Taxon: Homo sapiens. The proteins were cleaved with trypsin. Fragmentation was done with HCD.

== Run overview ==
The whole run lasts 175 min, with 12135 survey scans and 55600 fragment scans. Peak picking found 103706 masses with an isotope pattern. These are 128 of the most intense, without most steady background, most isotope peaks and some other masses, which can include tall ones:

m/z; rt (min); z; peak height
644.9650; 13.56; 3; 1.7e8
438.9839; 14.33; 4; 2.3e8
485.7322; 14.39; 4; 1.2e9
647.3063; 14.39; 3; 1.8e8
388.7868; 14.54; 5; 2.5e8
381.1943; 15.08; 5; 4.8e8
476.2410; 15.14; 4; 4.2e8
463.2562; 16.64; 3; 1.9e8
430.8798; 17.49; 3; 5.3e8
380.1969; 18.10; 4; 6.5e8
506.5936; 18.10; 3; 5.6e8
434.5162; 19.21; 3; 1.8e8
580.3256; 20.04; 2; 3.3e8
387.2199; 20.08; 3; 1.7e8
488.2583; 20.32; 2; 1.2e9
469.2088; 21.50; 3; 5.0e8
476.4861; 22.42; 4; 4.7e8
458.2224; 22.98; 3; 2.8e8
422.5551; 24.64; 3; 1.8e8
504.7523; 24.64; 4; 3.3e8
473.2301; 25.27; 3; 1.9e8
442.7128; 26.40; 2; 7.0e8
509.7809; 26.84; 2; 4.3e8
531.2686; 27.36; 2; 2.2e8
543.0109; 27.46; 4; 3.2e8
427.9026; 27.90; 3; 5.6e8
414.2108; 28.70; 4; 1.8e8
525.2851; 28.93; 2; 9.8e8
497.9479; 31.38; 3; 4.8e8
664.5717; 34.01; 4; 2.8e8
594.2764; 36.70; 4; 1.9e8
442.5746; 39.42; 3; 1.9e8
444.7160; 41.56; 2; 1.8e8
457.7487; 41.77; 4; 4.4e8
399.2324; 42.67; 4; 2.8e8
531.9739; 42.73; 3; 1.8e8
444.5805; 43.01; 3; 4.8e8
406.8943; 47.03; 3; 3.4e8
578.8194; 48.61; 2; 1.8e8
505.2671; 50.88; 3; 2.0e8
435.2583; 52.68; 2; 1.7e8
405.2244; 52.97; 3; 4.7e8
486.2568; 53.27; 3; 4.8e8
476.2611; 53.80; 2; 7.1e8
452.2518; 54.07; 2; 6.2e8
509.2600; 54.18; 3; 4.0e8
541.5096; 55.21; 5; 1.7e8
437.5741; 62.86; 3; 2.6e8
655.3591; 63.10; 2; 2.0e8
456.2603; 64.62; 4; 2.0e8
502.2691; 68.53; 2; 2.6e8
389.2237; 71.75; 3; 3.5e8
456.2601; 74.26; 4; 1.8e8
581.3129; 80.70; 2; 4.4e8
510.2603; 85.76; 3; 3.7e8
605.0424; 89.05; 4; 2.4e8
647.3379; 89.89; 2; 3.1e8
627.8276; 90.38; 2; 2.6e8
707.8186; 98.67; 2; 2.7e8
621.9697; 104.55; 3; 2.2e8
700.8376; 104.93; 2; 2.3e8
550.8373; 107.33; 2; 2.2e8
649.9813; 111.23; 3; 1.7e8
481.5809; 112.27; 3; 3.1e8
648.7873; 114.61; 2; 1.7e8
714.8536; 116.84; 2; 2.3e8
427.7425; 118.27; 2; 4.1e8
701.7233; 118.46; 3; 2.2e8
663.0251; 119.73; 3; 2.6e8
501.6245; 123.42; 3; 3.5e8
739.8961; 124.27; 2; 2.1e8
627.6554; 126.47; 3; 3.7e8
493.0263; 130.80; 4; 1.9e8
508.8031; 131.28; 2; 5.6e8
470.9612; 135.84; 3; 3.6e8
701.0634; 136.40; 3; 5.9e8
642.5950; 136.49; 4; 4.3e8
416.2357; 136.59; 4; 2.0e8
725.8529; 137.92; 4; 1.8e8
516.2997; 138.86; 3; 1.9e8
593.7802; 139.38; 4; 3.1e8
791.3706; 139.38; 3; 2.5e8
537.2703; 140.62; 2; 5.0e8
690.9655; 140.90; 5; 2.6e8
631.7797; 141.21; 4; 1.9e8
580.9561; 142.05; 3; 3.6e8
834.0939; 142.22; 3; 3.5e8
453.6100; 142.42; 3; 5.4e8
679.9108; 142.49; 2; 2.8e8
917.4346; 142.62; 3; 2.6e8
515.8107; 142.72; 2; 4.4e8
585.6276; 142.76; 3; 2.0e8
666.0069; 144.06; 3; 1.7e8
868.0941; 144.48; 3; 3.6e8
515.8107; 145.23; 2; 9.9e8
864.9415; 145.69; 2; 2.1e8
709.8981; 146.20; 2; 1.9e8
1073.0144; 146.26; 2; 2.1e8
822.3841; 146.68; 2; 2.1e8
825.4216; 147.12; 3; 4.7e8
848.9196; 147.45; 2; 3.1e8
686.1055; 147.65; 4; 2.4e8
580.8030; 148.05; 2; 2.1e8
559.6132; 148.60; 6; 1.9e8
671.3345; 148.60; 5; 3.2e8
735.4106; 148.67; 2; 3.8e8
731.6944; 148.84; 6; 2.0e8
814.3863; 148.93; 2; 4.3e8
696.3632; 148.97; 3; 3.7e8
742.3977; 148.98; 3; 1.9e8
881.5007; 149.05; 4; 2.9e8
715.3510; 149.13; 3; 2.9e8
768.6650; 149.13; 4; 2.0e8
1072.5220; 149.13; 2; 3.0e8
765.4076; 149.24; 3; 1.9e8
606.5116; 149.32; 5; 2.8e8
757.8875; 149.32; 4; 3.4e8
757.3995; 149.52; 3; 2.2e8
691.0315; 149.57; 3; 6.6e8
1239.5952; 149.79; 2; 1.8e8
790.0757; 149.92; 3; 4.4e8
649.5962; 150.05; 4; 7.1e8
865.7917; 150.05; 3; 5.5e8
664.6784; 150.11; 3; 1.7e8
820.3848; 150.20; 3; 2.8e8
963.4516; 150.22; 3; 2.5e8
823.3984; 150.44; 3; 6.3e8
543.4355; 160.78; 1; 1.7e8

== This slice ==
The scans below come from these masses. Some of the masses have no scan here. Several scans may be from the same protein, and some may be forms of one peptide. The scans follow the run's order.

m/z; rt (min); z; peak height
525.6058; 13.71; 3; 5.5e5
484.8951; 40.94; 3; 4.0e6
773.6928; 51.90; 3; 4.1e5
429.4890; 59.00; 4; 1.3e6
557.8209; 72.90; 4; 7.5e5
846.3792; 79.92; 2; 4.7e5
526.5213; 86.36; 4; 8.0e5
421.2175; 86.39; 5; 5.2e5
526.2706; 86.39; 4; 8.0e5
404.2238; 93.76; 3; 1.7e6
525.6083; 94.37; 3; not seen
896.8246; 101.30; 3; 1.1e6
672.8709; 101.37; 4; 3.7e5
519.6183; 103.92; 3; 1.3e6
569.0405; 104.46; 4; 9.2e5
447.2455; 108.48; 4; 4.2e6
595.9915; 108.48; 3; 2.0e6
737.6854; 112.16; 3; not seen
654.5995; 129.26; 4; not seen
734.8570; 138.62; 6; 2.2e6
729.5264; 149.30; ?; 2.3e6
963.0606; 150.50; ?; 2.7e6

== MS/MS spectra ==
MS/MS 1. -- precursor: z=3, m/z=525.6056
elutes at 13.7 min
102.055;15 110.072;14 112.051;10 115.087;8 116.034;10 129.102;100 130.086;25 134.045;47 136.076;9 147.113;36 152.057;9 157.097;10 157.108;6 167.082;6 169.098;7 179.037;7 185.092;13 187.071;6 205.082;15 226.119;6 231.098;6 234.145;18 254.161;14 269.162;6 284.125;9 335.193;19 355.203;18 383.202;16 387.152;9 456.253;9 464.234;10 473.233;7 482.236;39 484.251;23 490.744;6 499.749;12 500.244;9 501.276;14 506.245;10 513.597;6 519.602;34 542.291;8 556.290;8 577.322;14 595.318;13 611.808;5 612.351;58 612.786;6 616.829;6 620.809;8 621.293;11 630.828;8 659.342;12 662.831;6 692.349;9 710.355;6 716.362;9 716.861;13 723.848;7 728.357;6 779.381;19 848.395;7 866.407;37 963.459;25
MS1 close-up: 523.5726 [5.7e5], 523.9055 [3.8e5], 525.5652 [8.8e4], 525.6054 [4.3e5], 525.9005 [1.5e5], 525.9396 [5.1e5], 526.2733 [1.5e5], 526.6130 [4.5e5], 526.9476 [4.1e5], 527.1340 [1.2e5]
Annotated peaks: 147.113 = y1 +K, 234.145 = y2 +S, 335.193 = y3 +T, 464.234 = y4 +E, 577.322 = y5 +L, 692.349 = y6 +D, 779.381 = y7 +S, 866.407 = y8 +S, 963.459 = y9 +P, 482.236 = y9^2, 254.161 = b2 +RP, 383.202 = b3 +E, 484.251 = b4 +T, 612.351 = b5 +K, 355.203 = b6^2 +P, 499.749 = b9^2 +SSD, 556.290 = b10^2 +L, 620.809 = b11^2 +E, 129.102 = y1-H2O, 130.086 = y1-NH3, 848.395 = y8-H2O, 473.233 = y9-H2O^2, 595.318 = b5-NH3, 490.744 = b9-H2O^2, 611.808 = b11-H2O^2, 662.831 = b12-NH3^2, 519.602 = prec-H2O^3, 157.097 = internal-PS-CO, 167.082 = internal-PS-H2O, 185.092 = internal-PS, 231.098 = internal-ET, 387.152 = internal-PSSD, 102.055 = imm(E)
Peptide call: RPETKPSSDLETSK
Match confidence: 0.99
Source protein: Protein FAM114A2 (FAM114A2, Q9NRY5)

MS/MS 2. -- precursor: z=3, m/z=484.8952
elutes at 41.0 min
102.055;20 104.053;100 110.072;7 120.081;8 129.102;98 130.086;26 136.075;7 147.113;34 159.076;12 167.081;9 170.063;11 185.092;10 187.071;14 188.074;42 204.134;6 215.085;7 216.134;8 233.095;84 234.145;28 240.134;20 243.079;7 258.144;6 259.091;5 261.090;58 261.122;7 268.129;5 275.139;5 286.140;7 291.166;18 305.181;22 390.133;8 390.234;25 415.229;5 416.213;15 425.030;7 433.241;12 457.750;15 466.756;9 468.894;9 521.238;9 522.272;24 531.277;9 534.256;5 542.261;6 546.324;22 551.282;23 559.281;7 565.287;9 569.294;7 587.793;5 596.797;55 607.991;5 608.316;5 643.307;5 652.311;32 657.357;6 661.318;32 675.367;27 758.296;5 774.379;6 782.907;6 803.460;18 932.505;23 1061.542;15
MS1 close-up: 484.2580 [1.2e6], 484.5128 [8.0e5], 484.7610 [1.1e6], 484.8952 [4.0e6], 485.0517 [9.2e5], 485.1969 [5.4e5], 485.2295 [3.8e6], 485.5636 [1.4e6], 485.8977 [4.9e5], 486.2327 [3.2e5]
Annotated peaks: 147.113 = y1 +K, 234.145 = y2 +S, 305.181 = y3 +A, 433.241 = y4 +Q, 546.324 = y5 +L, 675.367 = y6 +E, 803.460 = y7 +K, 932.505 = y8 +E, 466.756 = y8^2, 1061.542 = y9 +E, 531.277 = y9^2, 596.797 = y10^2 +M, 661.318 = y11^2 +E, 261.090 = b2 +ME, 129.102 = y1-H2O, 130.086 = y1-NH3, 216.134 = y2-H2O, 415.229 = y4-H2O, 416.213 = y4-NH3, 657.357 = y6-H2O, 457.750 = y8-H2O^2, 522.272 = y9-H2O^2, 587.793 = y10-H2O^2, 652.311 = y11-H2O^2, 243.079 = b2-H2O, 233.095 = a2, 159.076 = internal-AS, 240.134 = internal-EK-H2O, 258.144 = internal-EK, 259.091 = internal-EE, 390.133 = internal-EME, 102.055 = imm(E), 104.053 = imm(M)
Peptide call: MEMEEKELQASK
Match confidence: 0.99
Source protein: Dedicator of cytokinesis protein 5 (DOCK5, Q9H7D0)

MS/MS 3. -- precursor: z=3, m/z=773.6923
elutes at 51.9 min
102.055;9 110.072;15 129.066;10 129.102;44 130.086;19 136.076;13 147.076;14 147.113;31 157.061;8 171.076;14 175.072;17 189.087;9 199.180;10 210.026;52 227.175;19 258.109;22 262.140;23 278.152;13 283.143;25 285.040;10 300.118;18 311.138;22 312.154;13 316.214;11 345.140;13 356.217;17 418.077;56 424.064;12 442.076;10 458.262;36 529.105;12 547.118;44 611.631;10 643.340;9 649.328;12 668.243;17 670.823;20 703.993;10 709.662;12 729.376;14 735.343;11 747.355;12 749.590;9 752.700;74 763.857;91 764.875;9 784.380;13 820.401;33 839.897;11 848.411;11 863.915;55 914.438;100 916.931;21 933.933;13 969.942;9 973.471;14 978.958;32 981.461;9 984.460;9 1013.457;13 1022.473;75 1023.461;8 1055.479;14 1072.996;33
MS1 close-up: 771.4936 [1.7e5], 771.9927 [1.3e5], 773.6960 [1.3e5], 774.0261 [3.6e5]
Annotated peaks: 147.113 = y1 +K, 262.140 = y2 +D, 458.262 = y4 +PV, 643.340 = y7 +GGA, 984.460 = y10 +PDE, 670.823 = y13^2 +ERA, 735.343 = y14^2 +E, 763.857 = y15^2 +G, 820.401 = y16^2 +L, 863.915 = y17^2 +S, 914.438 = y18^2 +T, 978.958 = y19^2 +E, 1022.473 = y20^2 +S, 1072.996 = y21^2 +T, 175.072 = b2 +SS, 129.102 = y1-H2O, 130.086 = y1-NH3, 969.942 = y19-H2O^2, 1013.457 = y20-H2O^2, 157.061 = b2-H2O, 258.109 = b3-H2O, 345.140 = b4-H2O, 147.076 = a2, 129.066 = internal-GA, 171.076 = internal-ST-H2O, 189.087 = internal-ST, 312.154 = internal-PVD, 102.055 = imm(E)
Peptide call: SSTSETSLGEERAPDEGGAPVDK
Match confidence: 0.99
Source protein: WD repeat-containing protein 81 (WDR81, Q562E7)

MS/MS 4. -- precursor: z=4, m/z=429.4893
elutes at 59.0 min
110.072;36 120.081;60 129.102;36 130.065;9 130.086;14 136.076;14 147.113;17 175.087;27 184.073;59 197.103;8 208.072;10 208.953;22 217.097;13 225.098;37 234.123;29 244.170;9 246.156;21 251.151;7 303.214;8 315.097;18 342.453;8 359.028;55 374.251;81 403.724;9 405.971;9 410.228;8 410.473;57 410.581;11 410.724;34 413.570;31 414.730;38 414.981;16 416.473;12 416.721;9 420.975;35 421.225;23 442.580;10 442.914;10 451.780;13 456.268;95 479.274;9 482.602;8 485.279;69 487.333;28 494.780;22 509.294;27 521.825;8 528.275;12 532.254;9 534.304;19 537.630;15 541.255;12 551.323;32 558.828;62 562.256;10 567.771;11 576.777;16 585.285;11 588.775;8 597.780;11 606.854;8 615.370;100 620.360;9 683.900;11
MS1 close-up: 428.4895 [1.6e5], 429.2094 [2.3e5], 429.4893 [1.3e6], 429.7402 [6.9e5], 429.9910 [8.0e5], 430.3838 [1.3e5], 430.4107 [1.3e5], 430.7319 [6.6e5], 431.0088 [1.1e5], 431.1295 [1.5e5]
Annotated peaks: 147.113 = y1 +K, 303.214 = y2 +R, 374.251 = y3 +A, 487.333 = y4 +I, 244.170 = y4^2, 451.780 = y8^2, 509.294 = y9^2 +D, 558.828 = y10^2 +V, 615.370 = y11^2 +L, 410.581 = y11^3, 683.900 = y12^2 +H, 456.268 = y12^3, 342.453 = y12^4, 485.279 = y13^3 +S, 534.304 = y14^3 +F, 129.102 = y1-H2O, 130.086 = y1-NH3, 606.854 = y11-NH3^2, 234.123 = a2, 197.103 = internal-SH-CO, 225.098 = internal-SH, 251.151 = internal-HL, 110.072 = imm(H), 120.081 = imm(F)
Peptide call: NFSHLVDRSTAIARK
Match confidence: 0.99
Source protein: Dedicator of cytokinesis protein 5 (DOCK5, Q9H7D0)

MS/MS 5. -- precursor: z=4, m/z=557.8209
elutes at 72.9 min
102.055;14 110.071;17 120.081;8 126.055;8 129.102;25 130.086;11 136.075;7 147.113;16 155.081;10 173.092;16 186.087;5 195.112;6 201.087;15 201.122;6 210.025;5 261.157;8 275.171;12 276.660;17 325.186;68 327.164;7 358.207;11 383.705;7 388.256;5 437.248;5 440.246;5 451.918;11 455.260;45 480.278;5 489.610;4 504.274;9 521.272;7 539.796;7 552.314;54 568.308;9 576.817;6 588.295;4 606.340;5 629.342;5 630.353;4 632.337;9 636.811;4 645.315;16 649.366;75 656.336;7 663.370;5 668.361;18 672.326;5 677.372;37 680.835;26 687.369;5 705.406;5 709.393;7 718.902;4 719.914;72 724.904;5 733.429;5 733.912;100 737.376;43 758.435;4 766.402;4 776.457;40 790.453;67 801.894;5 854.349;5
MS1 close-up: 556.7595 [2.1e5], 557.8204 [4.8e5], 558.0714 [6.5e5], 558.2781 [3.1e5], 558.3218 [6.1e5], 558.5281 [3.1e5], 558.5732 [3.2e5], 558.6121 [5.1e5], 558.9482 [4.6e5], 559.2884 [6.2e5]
Annotated peaks: 147.113 = y1 +K, 261.157 = y3 +GG, 358.207 = y4 +P, 455.260 = y5 +P, 552.314 = y6 +P, 276.660 = y6^2, 649.366 = y7 +P, 325.186 = y7^2, 705.406 = y22^3, 186.087 = b3 +GGA, 677.372 = b15^2, 451.918 = b15^3, 733.912 = b16^2 +L, 489.610 = b16^3, 790.453 = b17^2 +L, 129.102 = y1-H2O, 130.086 = y1-NH3, 632.337 = y7-NH3, 539.796 = b12-H2O^2, 568.308 = b13-H2O^2, 668.361 = b15-H2O^2, 724.904 = b16-H2O^2, 155.081 = internal-PG, 173.092 = internal-TA, 195.112 = internal-PP, 201.122 = internal-LS
Peptide call: GGASKPRTARGGGLSLLPPPPGGK
Match confidence: 0.90
Source protein: Adaptin ear-binding coat-associated protein 1 (NECAP1, Q8NC96)

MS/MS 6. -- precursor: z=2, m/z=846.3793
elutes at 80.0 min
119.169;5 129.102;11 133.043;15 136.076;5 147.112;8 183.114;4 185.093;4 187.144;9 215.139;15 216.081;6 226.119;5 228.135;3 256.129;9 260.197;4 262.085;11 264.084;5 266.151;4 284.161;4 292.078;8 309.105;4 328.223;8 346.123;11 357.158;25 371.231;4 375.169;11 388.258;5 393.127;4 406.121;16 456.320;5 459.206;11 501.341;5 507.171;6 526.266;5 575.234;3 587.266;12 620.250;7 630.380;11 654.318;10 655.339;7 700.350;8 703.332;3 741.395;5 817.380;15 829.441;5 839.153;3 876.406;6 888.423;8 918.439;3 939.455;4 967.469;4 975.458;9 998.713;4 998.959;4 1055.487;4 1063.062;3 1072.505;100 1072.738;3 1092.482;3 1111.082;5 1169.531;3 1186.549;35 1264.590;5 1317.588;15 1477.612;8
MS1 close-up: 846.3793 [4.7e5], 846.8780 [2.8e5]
Annotated peaks: 526.266 = y4, 654.318 = y5 +Q, 817.380 = y6 +Y, 888.423 = y7 +A, 975.458 = y8 +S, 1072.505 = y9 +P, 1186.549 = y10 +N, 1317.588 = y11 +M, 1477.612 = y12 +C[Carbamidomethyl], 215.139 = b2 +IT, 375.169 = b3 +C[Carbamidomethyl], 620.250 = b5 +MN, 1055.487 = y9-NH3, 1169.531 = y10-NH3, 357.158 = b3-H2O, 703.332 = b12-H2O^2, 187.144 = a2, 185.093 = internal-PS, 256.129 = internal-PSA, 262.085 = internal-TC[Carbamidomethyl], 264.084 = internal-C[Carbamidomethyl]M-CO, 292.078 = internal-C[Carbamidomethyl]M, 393.127 = internal-TC[Carbamidomethyl]M, 406.121 = internal-C[Carbamidomethyl]MN, 507.171 = internal-TC[Carbamidomethyl]MN, 133.043 = imm(C(cam)), 136.076 = imm(Y)
Peptide call: ITC[Carbamidomethyl]MNPSAYQRTYS
Match confidence: 0.99
Source protein: Versican core protein (VCAN, P13611)

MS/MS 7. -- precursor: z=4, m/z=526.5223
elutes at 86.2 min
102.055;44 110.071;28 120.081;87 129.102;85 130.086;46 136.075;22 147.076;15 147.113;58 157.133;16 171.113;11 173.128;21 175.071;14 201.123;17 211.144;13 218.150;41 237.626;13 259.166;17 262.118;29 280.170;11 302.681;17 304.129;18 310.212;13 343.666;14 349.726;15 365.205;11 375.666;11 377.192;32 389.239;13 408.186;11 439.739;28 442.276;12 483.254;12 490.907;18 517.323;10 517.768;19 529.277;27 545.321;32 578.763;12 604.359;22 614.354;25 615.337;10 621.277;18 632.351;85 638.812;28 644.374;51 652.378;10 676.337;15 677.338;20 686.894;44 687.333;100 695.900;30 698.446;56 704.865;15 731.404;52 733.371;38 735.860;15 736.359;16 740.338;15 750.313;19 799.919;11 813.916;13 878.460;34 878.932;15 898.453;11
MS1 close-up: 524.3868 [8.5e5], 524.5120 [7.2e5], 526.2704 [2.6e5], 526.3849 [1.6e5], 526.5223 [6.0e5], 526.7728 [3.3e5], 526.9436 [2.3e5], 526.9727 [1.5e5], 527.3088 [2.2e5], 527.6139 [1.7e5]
Annotated peaks: 147.113 = y1 +K, 218.150 = y2 +A, 638.812 = y10^2, 687.333 = y11^2 +P, 735.860 = y12^2 +P, 490.907 = y12^3, 545.321 = b5, 632.351 = b6 +S, 365.205 = b7^2 +P, 813.916 = b14^2, 129.102 = y1-H2O, 130.086 = y1-NH3, 201.123 = y2-NH3, 157.133 = a2, 517.323 = a5, 604.359 = a6, 102.055 = imm(E), 110.071 = imm(H), 120.081 = imm(F), 736.359 = y12^2 13C
Peptide call: AIRGFSPPHRIC[Carbamidomethyl]SFEEAK isolated at M+1
Match confidence: 0.90
Source protein: Serine/threonine-protein phosphatase 2B catalytic subunit beta isoform (PPP3CB, P16298)

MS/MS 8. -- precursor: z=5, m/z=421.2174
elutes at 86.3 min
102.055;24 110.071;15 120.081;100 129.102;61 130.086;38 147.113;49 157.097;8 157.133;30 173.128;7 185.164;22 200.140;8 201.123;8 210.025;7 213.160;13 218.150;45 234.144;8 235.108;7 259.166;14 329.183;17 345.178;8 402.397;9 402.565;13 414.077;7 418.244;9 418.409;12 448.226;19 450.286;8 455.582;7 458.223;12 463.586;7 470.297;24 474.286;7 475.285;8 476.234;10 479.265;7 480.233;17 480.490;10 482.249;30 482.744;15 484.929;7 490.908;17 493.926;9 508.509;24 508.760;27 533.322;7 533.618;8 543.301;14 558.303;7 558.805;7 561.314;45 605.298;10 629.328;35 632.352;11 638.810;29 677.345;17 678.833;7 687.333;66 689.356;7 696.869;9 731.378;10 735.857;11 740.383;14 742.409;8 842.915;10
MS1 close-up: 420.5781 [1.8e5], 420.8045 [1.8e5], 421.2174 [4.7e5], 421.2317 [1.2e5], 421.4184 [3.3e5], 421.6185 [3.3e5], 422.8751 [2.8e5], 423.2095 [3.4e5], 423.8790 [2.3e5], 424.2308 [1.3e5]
Annotated peaks: 147.113 = y1 +K, 218.150 = y2 +A, 476.234 = y4 +EE, 638.810 = y10^2, 687.333 = y11^2 +P, 735.857 = y12^2 +P, 490.908 = y12^3, 632.352 = b6, 696.869 = b12^2, 740.383 = b13^2 +S, 493.926 = b13^3, 129.102 = y1-H2O, 130.086 = y1-NH3, 200.140 = y2-H2O, 201.123 = y2-NH3, 329.183 = y3-H2O, 458.223 = y4-H2O, 605.298 = y5-H2O, 731.378 = b13-H2O^2, 157.133 = a2, 235.108 = internal-FS, 448.226 = internal-RGFS, 102.055 = imm(E), 110.071 = imm(H), 120.081 = imm(F)
Peptide call: AIRGFSPPHRIC[Carbamidomethyl]SFEEAK
Match confidence: 0.90
Source protein: Serine/threonine-protein phosphatase 2B catalytic subunit beta isoform (PPP3CB, P16298)

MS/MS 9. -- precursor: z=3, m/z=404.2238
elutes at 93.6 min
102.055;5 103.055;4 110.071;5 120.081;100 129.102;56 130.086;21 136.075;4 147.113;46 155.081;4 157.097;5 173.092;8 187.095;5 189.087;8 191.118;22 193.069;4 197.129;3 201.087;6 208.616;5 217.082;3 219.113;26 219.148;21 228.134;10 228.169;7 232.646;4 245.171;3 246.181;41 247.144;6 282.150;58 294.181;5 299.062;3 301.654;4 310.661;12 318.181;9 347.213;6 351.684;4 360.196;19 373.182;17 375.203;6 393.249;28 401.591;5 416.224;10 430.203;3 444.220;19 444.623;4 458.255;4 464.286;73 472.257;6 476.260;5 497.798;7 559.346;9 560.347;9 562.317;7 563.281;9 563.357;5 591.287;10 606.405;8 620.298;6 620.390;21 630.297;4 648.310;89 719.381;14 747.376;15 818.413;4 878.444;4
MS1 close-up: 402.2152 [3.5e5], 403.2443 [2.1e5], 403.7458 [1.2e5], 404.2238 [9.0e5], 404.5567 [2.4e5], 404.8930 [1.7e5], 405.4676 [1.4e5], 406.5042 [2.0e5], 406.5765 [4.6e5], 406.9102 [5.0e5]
Annotated peaks: 147.113 = y1 +K, 246.181 = y2 +V, 393.249 = y3 +F, 197.129 = y3^2, 464.286 = y4 +A, 232.646 = y4^2, 563.357 = y5 +V, 497.798 = y9^2, 562.317 = y10^2 +E, 217.082 = b2 +SE, 373.182 = b3 +R, 187.095 = b3^2, 444.220 = b4 +A, 591.287 = b5 +F, 648.310 = b6 +G, 747.376 = b7 +V, 818.413 = b8 +A, 129.102 = y1-H2O, 130.086 = y1-NH3, 228.169 = y2-H2O, 630.297 = b6-H2O, 189.087 = a2, 416.224 = a4, 719.381 = a7, 157.097 = internal-GV, 191.118 = internal-AF-CO, 219.113 = internal-AF, 219.148 = internal-FV-CO, 228.134 = internal-GVA, 247.144 = internal-FV, 318.181 = internal-VAF, 375.203 = internal-AFGV, 102.055 = imm(E), 120.081 = imm(F)
Peptide call: SERAFGVAFVK
Match confidence: 0.99
Source protein: Dedicator of cytokinesis protein 5 (DOCK5, Q9H7D0)

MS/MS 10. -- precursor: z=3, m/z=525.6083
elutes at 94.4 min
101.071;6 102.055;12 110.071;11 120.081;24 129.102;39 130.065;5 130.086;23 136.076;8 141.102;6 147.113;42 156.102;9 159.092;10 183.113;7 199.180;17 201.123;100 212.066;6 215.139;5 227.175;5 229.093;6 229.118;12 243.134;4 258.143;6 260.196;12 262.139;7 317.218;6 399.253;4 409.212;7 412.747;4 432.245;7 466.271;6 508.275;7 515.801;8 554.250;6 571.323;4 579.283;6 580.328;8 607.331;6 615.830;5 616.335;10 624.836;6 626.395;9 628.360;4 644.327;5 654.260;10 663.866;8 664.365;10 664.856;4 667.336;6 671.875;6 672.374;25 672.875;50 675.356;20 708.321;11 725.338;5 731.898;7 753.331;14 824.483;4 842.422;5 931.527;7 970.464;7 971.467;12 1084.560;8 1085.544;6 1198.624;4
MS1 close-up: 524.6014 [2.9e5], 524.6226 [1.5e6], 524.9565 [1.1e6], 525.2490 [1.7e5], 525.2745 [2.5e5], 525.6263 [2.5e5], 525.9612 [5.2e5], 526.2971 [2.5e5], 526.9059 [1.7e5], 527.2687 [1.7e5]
Annotated peaks: 147.113 = y1 +K, 931.527 = y9, 466.271 = y9^2, 515.801 = y10^2 +V, 580.328 = y11^2 +E, 229.093 = b2 +NN, 579.283 = b10^2, 129.102 = y1-H2O, 130.086 = y1-NH3, 258.143 = y2-NH3, 571.323 = y11-H2O^2, 664.365 = y12-H2O^2, 664.856 = y12-NH3^2, 212.066 = b2-NH3, 101.071 = imm(Q), 102.055 = imm(E), 159.092 = imm(W)
Peptide call: NNWEVSALSRAAQK isolated at M+1
Match confidence: 0.90
Source protein: DNA-dependent protein kinase catalytic subunit (PRKDC, P78527)

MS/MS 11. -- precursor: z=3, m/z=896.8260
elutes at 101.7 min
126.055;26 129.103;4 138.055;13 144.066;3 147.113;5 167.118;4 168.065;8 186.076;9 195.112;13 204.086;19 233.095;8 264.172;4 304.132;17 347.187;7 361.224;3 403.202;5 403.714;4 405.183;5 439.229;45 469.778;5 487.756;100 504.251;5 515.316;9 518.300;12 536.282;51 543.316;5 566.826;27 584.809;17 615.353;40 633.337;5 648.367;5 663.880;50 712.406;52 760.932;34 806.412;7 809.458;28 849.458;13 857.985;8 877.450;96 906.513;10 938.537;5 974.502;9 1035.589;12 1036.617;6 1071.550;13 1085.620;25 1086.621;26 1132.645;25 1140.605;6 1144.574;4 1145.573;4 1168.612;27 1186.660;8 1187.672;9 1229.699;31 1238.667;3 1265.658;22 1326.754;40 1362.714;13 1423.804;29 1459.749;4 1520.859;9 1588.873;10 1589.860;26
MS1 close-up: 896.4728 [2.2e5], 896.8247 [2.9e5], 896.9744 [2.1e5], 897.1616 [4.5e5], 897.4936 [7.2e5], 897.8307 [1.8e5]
Annotated peaks: 147.113 = y1 +K, 938.537 = y9, 469.778 = y9^2, 1035.589 = y10 +P, 518.300 = y10^2, 1132.645 = y11 +P, 566.826 = y11^2, 1229.699 = y12 +P, 615.353 = y12^2, 1326.754 = y13 +P, 663.880 = y13^2, 1423.804 = y14 +P, 712.406 = y14^2, 1520.859 = y15 +P, 760.932 = y15^2, 809.458 = y16^2 +P, 857.985 = y17^2 +P, 906.513 = y18^2 +P, 806.412 = b8, 403.714 = b8^2, 877.450 = b9 +A, 439.229 = b9^2, 974.502 = b10 +P, 487.756 = b10^2, 1071.550 = b11 +P, 536.282 = b11^2, 1168.612 = b12 +P, 584.809 = b12^2, 1265.658 = b13 +P, 633.337 = b13^2, 1362.714 = b14 +P, 129.103 = y1-H2O, 849.458 = a9, 167.118 = internal-PP-CO, 195.112 = internal-PP
Peptide call: [Acetyl]-AAPEPARAAPPPPPPPPPPPGADRVVK
Match confidence: 0.90
Source protein: Serine/threonine-protein phosphatase 2B catalytic subunit beta isoform (PPP3CB, P16298)

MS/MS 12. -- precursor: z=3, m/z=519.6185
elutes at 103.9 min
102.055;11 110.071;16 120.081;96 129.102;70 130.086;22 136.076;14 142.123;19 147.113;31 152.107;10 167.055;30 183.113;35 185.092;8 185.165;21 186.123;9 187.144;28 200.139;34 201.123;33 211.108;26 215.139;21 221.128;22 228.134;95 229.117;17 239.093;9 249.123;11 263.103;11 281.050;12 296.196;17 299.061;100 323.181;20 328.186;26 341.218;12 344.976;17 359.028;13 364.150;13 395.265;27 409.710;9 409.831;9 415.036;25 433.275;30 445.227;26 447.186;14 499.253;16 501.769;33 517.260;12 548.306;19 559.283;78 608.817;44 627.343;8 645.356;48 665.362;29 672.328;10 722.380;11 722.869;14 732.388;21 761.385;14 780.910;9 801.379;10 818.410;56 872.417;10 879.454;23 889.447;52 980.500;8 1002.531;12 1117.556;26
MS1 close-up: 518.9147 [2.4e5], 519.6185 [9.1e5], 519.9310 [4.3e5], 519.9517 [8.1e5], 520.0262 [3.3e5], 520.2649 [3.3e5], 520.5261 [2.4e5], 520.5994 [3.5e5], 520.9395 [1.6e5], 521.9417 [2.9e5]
Annotated peaks: 147.113 = y1 +K, 761.385 = y6, 818.410 = y7 +G, 409.710 = y7^2, 889.447 = y8 +A, 445.227 = y8^2, 1002.531 = y9 +L, 501.769 = y9^2, 1117.556 = y10 +D, 559.283 = y10^2, 608.817 = y11^2 +V, 665.362 = y12^2 +L, 722.380 = y13^2 +N, 228.134 = b2 +LN, 341.218 = b3 +L, 129.102 = y1-H2O, 130.086 = y1-NH3, 801.379 = y7-NH3, 872.417 = y8-NH3, 211.108 = b2-NH3, 200.139 = a2, 328.186 = internal-LVD, 102.055 = imm(E)
Peptide call: LNLVDLAGSERQNK
Match confidence: 0.99
Source protein: Kinesin-like protein KIF3C (KIF3C, O14782)

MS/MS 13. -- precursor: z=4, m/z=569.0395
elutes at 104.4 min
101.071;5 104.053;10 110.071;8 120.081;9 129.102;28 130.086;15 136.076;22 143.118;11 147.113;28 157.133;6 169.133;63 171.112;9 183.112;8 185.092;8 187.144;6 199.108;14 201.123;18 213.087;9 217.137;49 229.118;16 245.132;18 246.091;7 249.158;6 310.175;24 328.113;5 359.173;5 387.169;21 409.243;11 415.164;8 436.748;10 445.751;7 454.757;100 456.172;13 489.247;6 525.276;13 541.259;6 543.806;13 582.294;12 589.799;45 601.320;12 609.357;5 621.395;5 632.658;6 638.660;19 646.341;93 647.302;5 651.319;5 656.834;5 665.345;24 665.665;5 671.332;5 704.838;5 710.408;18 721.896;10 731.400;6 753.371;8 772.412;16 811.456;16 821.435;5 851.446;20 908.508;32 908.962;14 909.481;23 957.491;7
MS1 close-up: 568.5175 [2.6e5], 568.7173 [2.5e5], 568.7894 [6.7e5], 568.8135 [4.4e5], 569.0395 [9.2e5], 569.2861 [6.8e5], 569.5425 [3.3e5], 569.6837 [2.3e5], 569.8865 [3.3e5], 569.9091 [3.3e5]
Annotated peaks: 147.113 = y1 +K, 310.175 = y2 +Y, 409.243 = y3 +V, 621.395 = y5 +LV, 543.806 = y9^2, 601.320 = y10^2 +D, 665.345 = y11^2 +Q, 721.896 = y12^2 +L, 772.412 = y13^2 +T, 851.446 = y15^2 +GT, 908.962 = y16^2 +D, 957.491 = y17^2 +P, 638.660 = y17^3, 245.132 = b2 +LM, 359.173 = b3 +N, 129.102 = y1-H2O, 130.086 = y1-NH3, 656.834 = y11-NH3^2, 217.137 = a2, 101.071 = imm(Q), 104.053 = imm(M), 110.071 = imm(H), 136.076 = imm(Y)
Peptide call: LMNPDGTTLQDGRHDLVVYK isolated at M+1
Match confidence: 0.99
Source protein: Dedicator of cytokinesis protein 5 (DOCK5, Q9H7D0)

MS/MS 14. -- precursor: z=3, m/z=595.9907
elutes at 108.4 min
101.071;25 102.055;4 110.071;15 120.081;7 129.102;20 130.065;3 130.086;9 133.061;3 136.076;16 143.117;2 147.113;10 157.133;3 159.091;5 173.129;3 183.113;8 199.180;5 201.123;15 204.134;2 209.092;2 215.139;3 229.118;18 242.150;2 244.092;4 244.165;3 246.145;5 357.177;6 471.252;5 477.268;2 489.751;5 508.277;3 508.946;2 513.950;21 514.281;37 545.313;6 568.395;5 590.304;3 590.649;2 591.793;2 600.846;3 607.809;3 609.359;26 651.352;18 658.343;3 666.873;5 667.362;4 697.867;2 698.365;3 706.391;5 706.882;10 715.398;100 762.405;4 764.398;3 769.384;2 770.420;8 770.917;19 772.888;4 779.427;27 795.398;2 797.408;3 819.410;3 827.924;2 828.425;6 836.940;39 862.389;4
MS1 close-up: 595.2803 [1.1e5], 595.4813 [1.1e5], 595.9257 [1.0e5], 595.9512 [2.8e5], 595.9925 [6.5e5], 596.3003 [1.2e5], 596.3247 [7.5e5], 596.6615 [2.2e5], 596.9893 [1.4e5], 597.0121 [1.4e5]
Annotated peaks: 147.113 = y1 +K, 609.359 = y10^2, 666.873 = y11^2 +D, 715.398 = y12^2 +P, 477.268 = y12^3, 779.427 = y13^2 +Q, 836.940 = y14^2 +D, 229.118 = b2 +LD, 357.177 = b3 +Q, 591.793 = b10^2, 129.102 = y1-H2O, 130.086 = y1-NH3, 600.846 = y10-NH3^2, 706.391 = y12-H2O^2, 706.882 = y12-NH3^2, 770.420 = y13-H2O^2, 770.917 = y13-NH3^2, 828.425 = y14-NH3^2, 201.123 = a2, 215.139 = internal-IT, 244.092 = internal-DQ, 101.071 = imm(Q), 159.091 = imm(W)
Peptide call: LDQPDWTGRLRITSK
Match confidence: 0.99
Source protein: Adaptin ear-binding coat-associated protein 1 (NECAP1, Q8NC96)

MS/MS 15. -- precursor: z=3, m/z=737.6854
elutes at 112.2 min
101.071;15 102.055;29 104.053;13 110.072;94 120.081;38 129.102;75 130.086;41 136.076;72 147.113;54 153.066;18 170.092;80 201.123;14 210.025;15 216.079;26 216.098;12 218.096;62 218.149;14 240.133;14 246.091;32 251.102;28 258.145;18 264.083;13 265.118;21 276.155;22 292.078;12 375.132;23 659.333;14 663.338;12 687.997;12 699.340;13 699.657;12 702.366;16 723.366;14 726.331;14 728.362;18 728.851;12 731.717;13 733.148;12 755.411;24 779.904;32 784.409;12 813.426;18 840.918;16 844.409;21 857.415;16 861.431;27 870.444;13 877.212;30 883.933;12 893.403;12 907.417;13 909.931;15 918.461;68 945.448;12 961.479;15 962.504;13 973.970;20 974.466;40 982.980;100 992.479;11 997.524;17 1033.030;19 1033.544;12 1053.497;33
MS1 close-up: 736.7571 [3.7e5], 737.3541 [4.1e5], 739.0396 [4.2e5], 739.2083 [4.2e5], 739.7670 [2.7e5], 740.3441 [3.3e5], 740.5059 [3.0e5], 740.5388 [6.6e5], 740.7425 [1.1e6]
Annotated peaks: 147.113 = y1 +K, 276.155 = y2 +E, 659.333 = y10^2, 723.366 = y11^2 +Q, 779.904 = y12^2 +L, 861.431 = y13^2 +Y, 918.461 = y14^2 +N, 982.980 = y15^2 +E, 699.340 = y16^3 +M, 246.091 = b2 +NM, 375.132 = b3 +E, 129.102 = y1-H2O, 130.086 = y1-NH3, 258.145 = y2-H2O, 909.931 = y14-NH3^2, 973.970 = y15-H2O^2, 974.466 = y15-NH3^2, 218.096 = a2, 101.071 = imm(Q), 102.055 = imm(E), 104.053 = imm(M), 136.076 = imm(Y)
Peptide call: NMENYLQEQKERLEEEK isolated at M+1
Match confidence: 0.99
Source protein: Kinesin-like protein KIF3C (KIF3C, O14782)

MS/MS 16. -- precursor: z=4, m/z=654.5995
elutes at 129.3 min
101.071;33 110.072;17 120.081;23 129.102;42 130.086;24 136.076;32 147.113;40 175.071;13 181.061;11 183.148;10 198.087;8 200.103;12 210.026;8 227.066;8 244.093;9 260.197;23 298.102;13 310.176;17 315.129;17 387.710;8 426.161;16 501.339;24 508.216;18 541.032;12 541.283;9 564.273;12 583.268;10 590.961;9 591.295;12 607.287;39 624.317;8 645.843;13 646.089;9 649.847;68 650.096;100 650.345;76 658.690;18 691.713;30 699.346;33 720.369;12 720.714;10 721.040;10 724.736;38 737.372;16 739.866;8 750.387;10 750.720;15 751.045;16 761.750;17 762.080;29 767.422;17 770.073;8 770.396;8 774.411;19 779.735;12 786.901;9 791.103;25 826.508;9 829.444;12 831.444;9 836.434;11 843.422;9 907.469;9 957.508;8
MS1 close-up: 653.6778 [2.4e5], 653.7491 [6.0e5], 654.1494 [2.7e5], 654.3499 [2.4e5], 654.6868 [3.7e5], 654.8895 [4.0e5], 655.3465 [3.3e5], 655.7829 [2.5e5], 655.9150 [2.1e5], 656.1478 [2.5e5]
Annotated peaks: 147.113 = y1 +K, 260.197 = y2 +I, 501.339 = y4 +IQ, 826.508 = y7 +LPD, 658.690 = y16^3, 691.713 = y17^3 +V, 724.736 = y18^3 +V, 767.422 = y19^3 +Q, 791.103 = y20^3 +A, 829.444 = y21^3 +D, 244.093 = b2 +QD, 315.129 = b3 +A, 129.102 = y1-H2O, 130.086 = y1-NH3, 227.066 = b2-NH3, 298.102 = b3-NH3, 426.161 = b4-NH3, 101.071 = a1, 649.847 = prec-H2O^4, 650.096 = prec-NH3^4, 200.103 = internal-AQ, 110.072 = imm(H), 136.076 = imm(Y), 650.345 = prec-NH3^4 13C
Peptide call: QDAQVVLYRSYRHGDLPDIQIK isolated at M+1
Match confidence: 0.90
Source protein: DNA-dependent protein kinase catalytic subunit (PRKDC, P78527)

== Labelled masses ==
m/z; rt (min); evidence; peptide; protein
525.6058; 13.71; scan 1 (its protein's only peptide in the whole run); RPETKPSSDLETSK; FAM114A2 (rests on one peptide)
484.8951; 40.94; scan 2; MEMEEKELQASK; DOCK5
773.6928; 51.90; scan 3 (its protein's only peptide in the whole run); SSTSETSLGEERAPDEGGAPVDK; WDR81 (rests on one peptide)
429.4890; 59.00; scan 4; NFSHLVDRSTAIARK; DOCK5
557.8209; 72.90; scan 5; GGASKPRTARGGGLSLLPPPPGGK; NECAP1
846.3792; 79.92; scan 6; ITC[Carbamidomethyl]MNPSAYQRTYS; VCAN
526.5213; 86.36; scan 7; AIRGFSPPHRIC[Carbamidomethyl]SFEEAK isolated at M+1; PPP3CB
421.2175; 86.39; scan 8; AIRGFSPPHRIC[Carbamidomethyl]SFEEAK; PPP3CB
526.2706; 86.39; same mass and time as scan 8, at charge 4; AIRGFSPPHRIC[Carbamidomethyl]SFEEAK; PPP3CB
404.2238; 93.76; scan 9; SERAFGVAFVK; DOCK5
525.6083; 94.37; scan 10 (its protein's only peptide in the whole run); NNWEVSALSRAAQK isolated at M+1; PRKDC (rests on one peptide)
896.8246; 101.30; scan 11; [Acetyl]-AAPEPARAAPPPPPPPPPPPGADRVVK; PPP3CB
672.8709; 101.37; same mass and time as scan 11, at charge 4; [Acetyl]-AAPEPARAAPPPPPPPPPPPGADRVVK; PPP3CB
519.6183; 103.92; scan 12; LNLVDLAGSERQNK; KIF3C
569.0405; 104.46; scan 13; LMNPDGTTLQDGRHDLVVYK isolated at M+1; DOCK5
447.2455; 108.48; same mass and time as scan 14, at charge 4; LDQPDWTGRLRITSK; NECAP1
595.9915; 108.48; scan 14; LDQPDWTGRLRITSK; NECAP1
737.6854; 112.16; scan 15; NMENYLQEQKERLEEEK isolated at M+1; KIF3C
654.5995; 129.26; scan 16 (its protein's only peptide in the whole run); QDAQVVLYRSYRHGDLPDIQIK isolated at M+1; PRKDC (rests on one peptide)
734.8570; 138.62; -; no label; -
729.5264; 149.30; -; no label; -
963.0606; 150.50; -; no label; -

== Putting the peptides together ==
- Scans 2, 4, 9 and 13: 4 peptides of Dedicator of cytokinesis protein 5 (DOCK5, Q9H7D0). These scans cover residues 416-430, 543-573 and 593-604 of its 1870 residues.
- Scans 5 and 14: 2 peptides of Adaptin ear-binding coat-associated protein 1 (NECAP1, Q8NC96). These scans cover residues 38-52 and 171-194 of its 275 residues.
- Scans 7, 8 and 11: 2 peptides of Serine/threonine-protein phosphatase 2B catalytic subunit beta isoform (PPP3CB, P16298). These scans cover residues 2-28 and 466-483 of its 524 residues.
- Scans 10 and 16: 2 peptides of DNA-dependent protein kinase catalytic subunit (PRKDC, P78527). These scans cover residues 811-824 and 2765-2786 of its 4128 residues.
- Scans 12 and 15: 2 peptides of Kinesin-like protein KIF3C (KIF3C, O14782). These scans cover residues 242-255 and 456-472 of its 793 residues.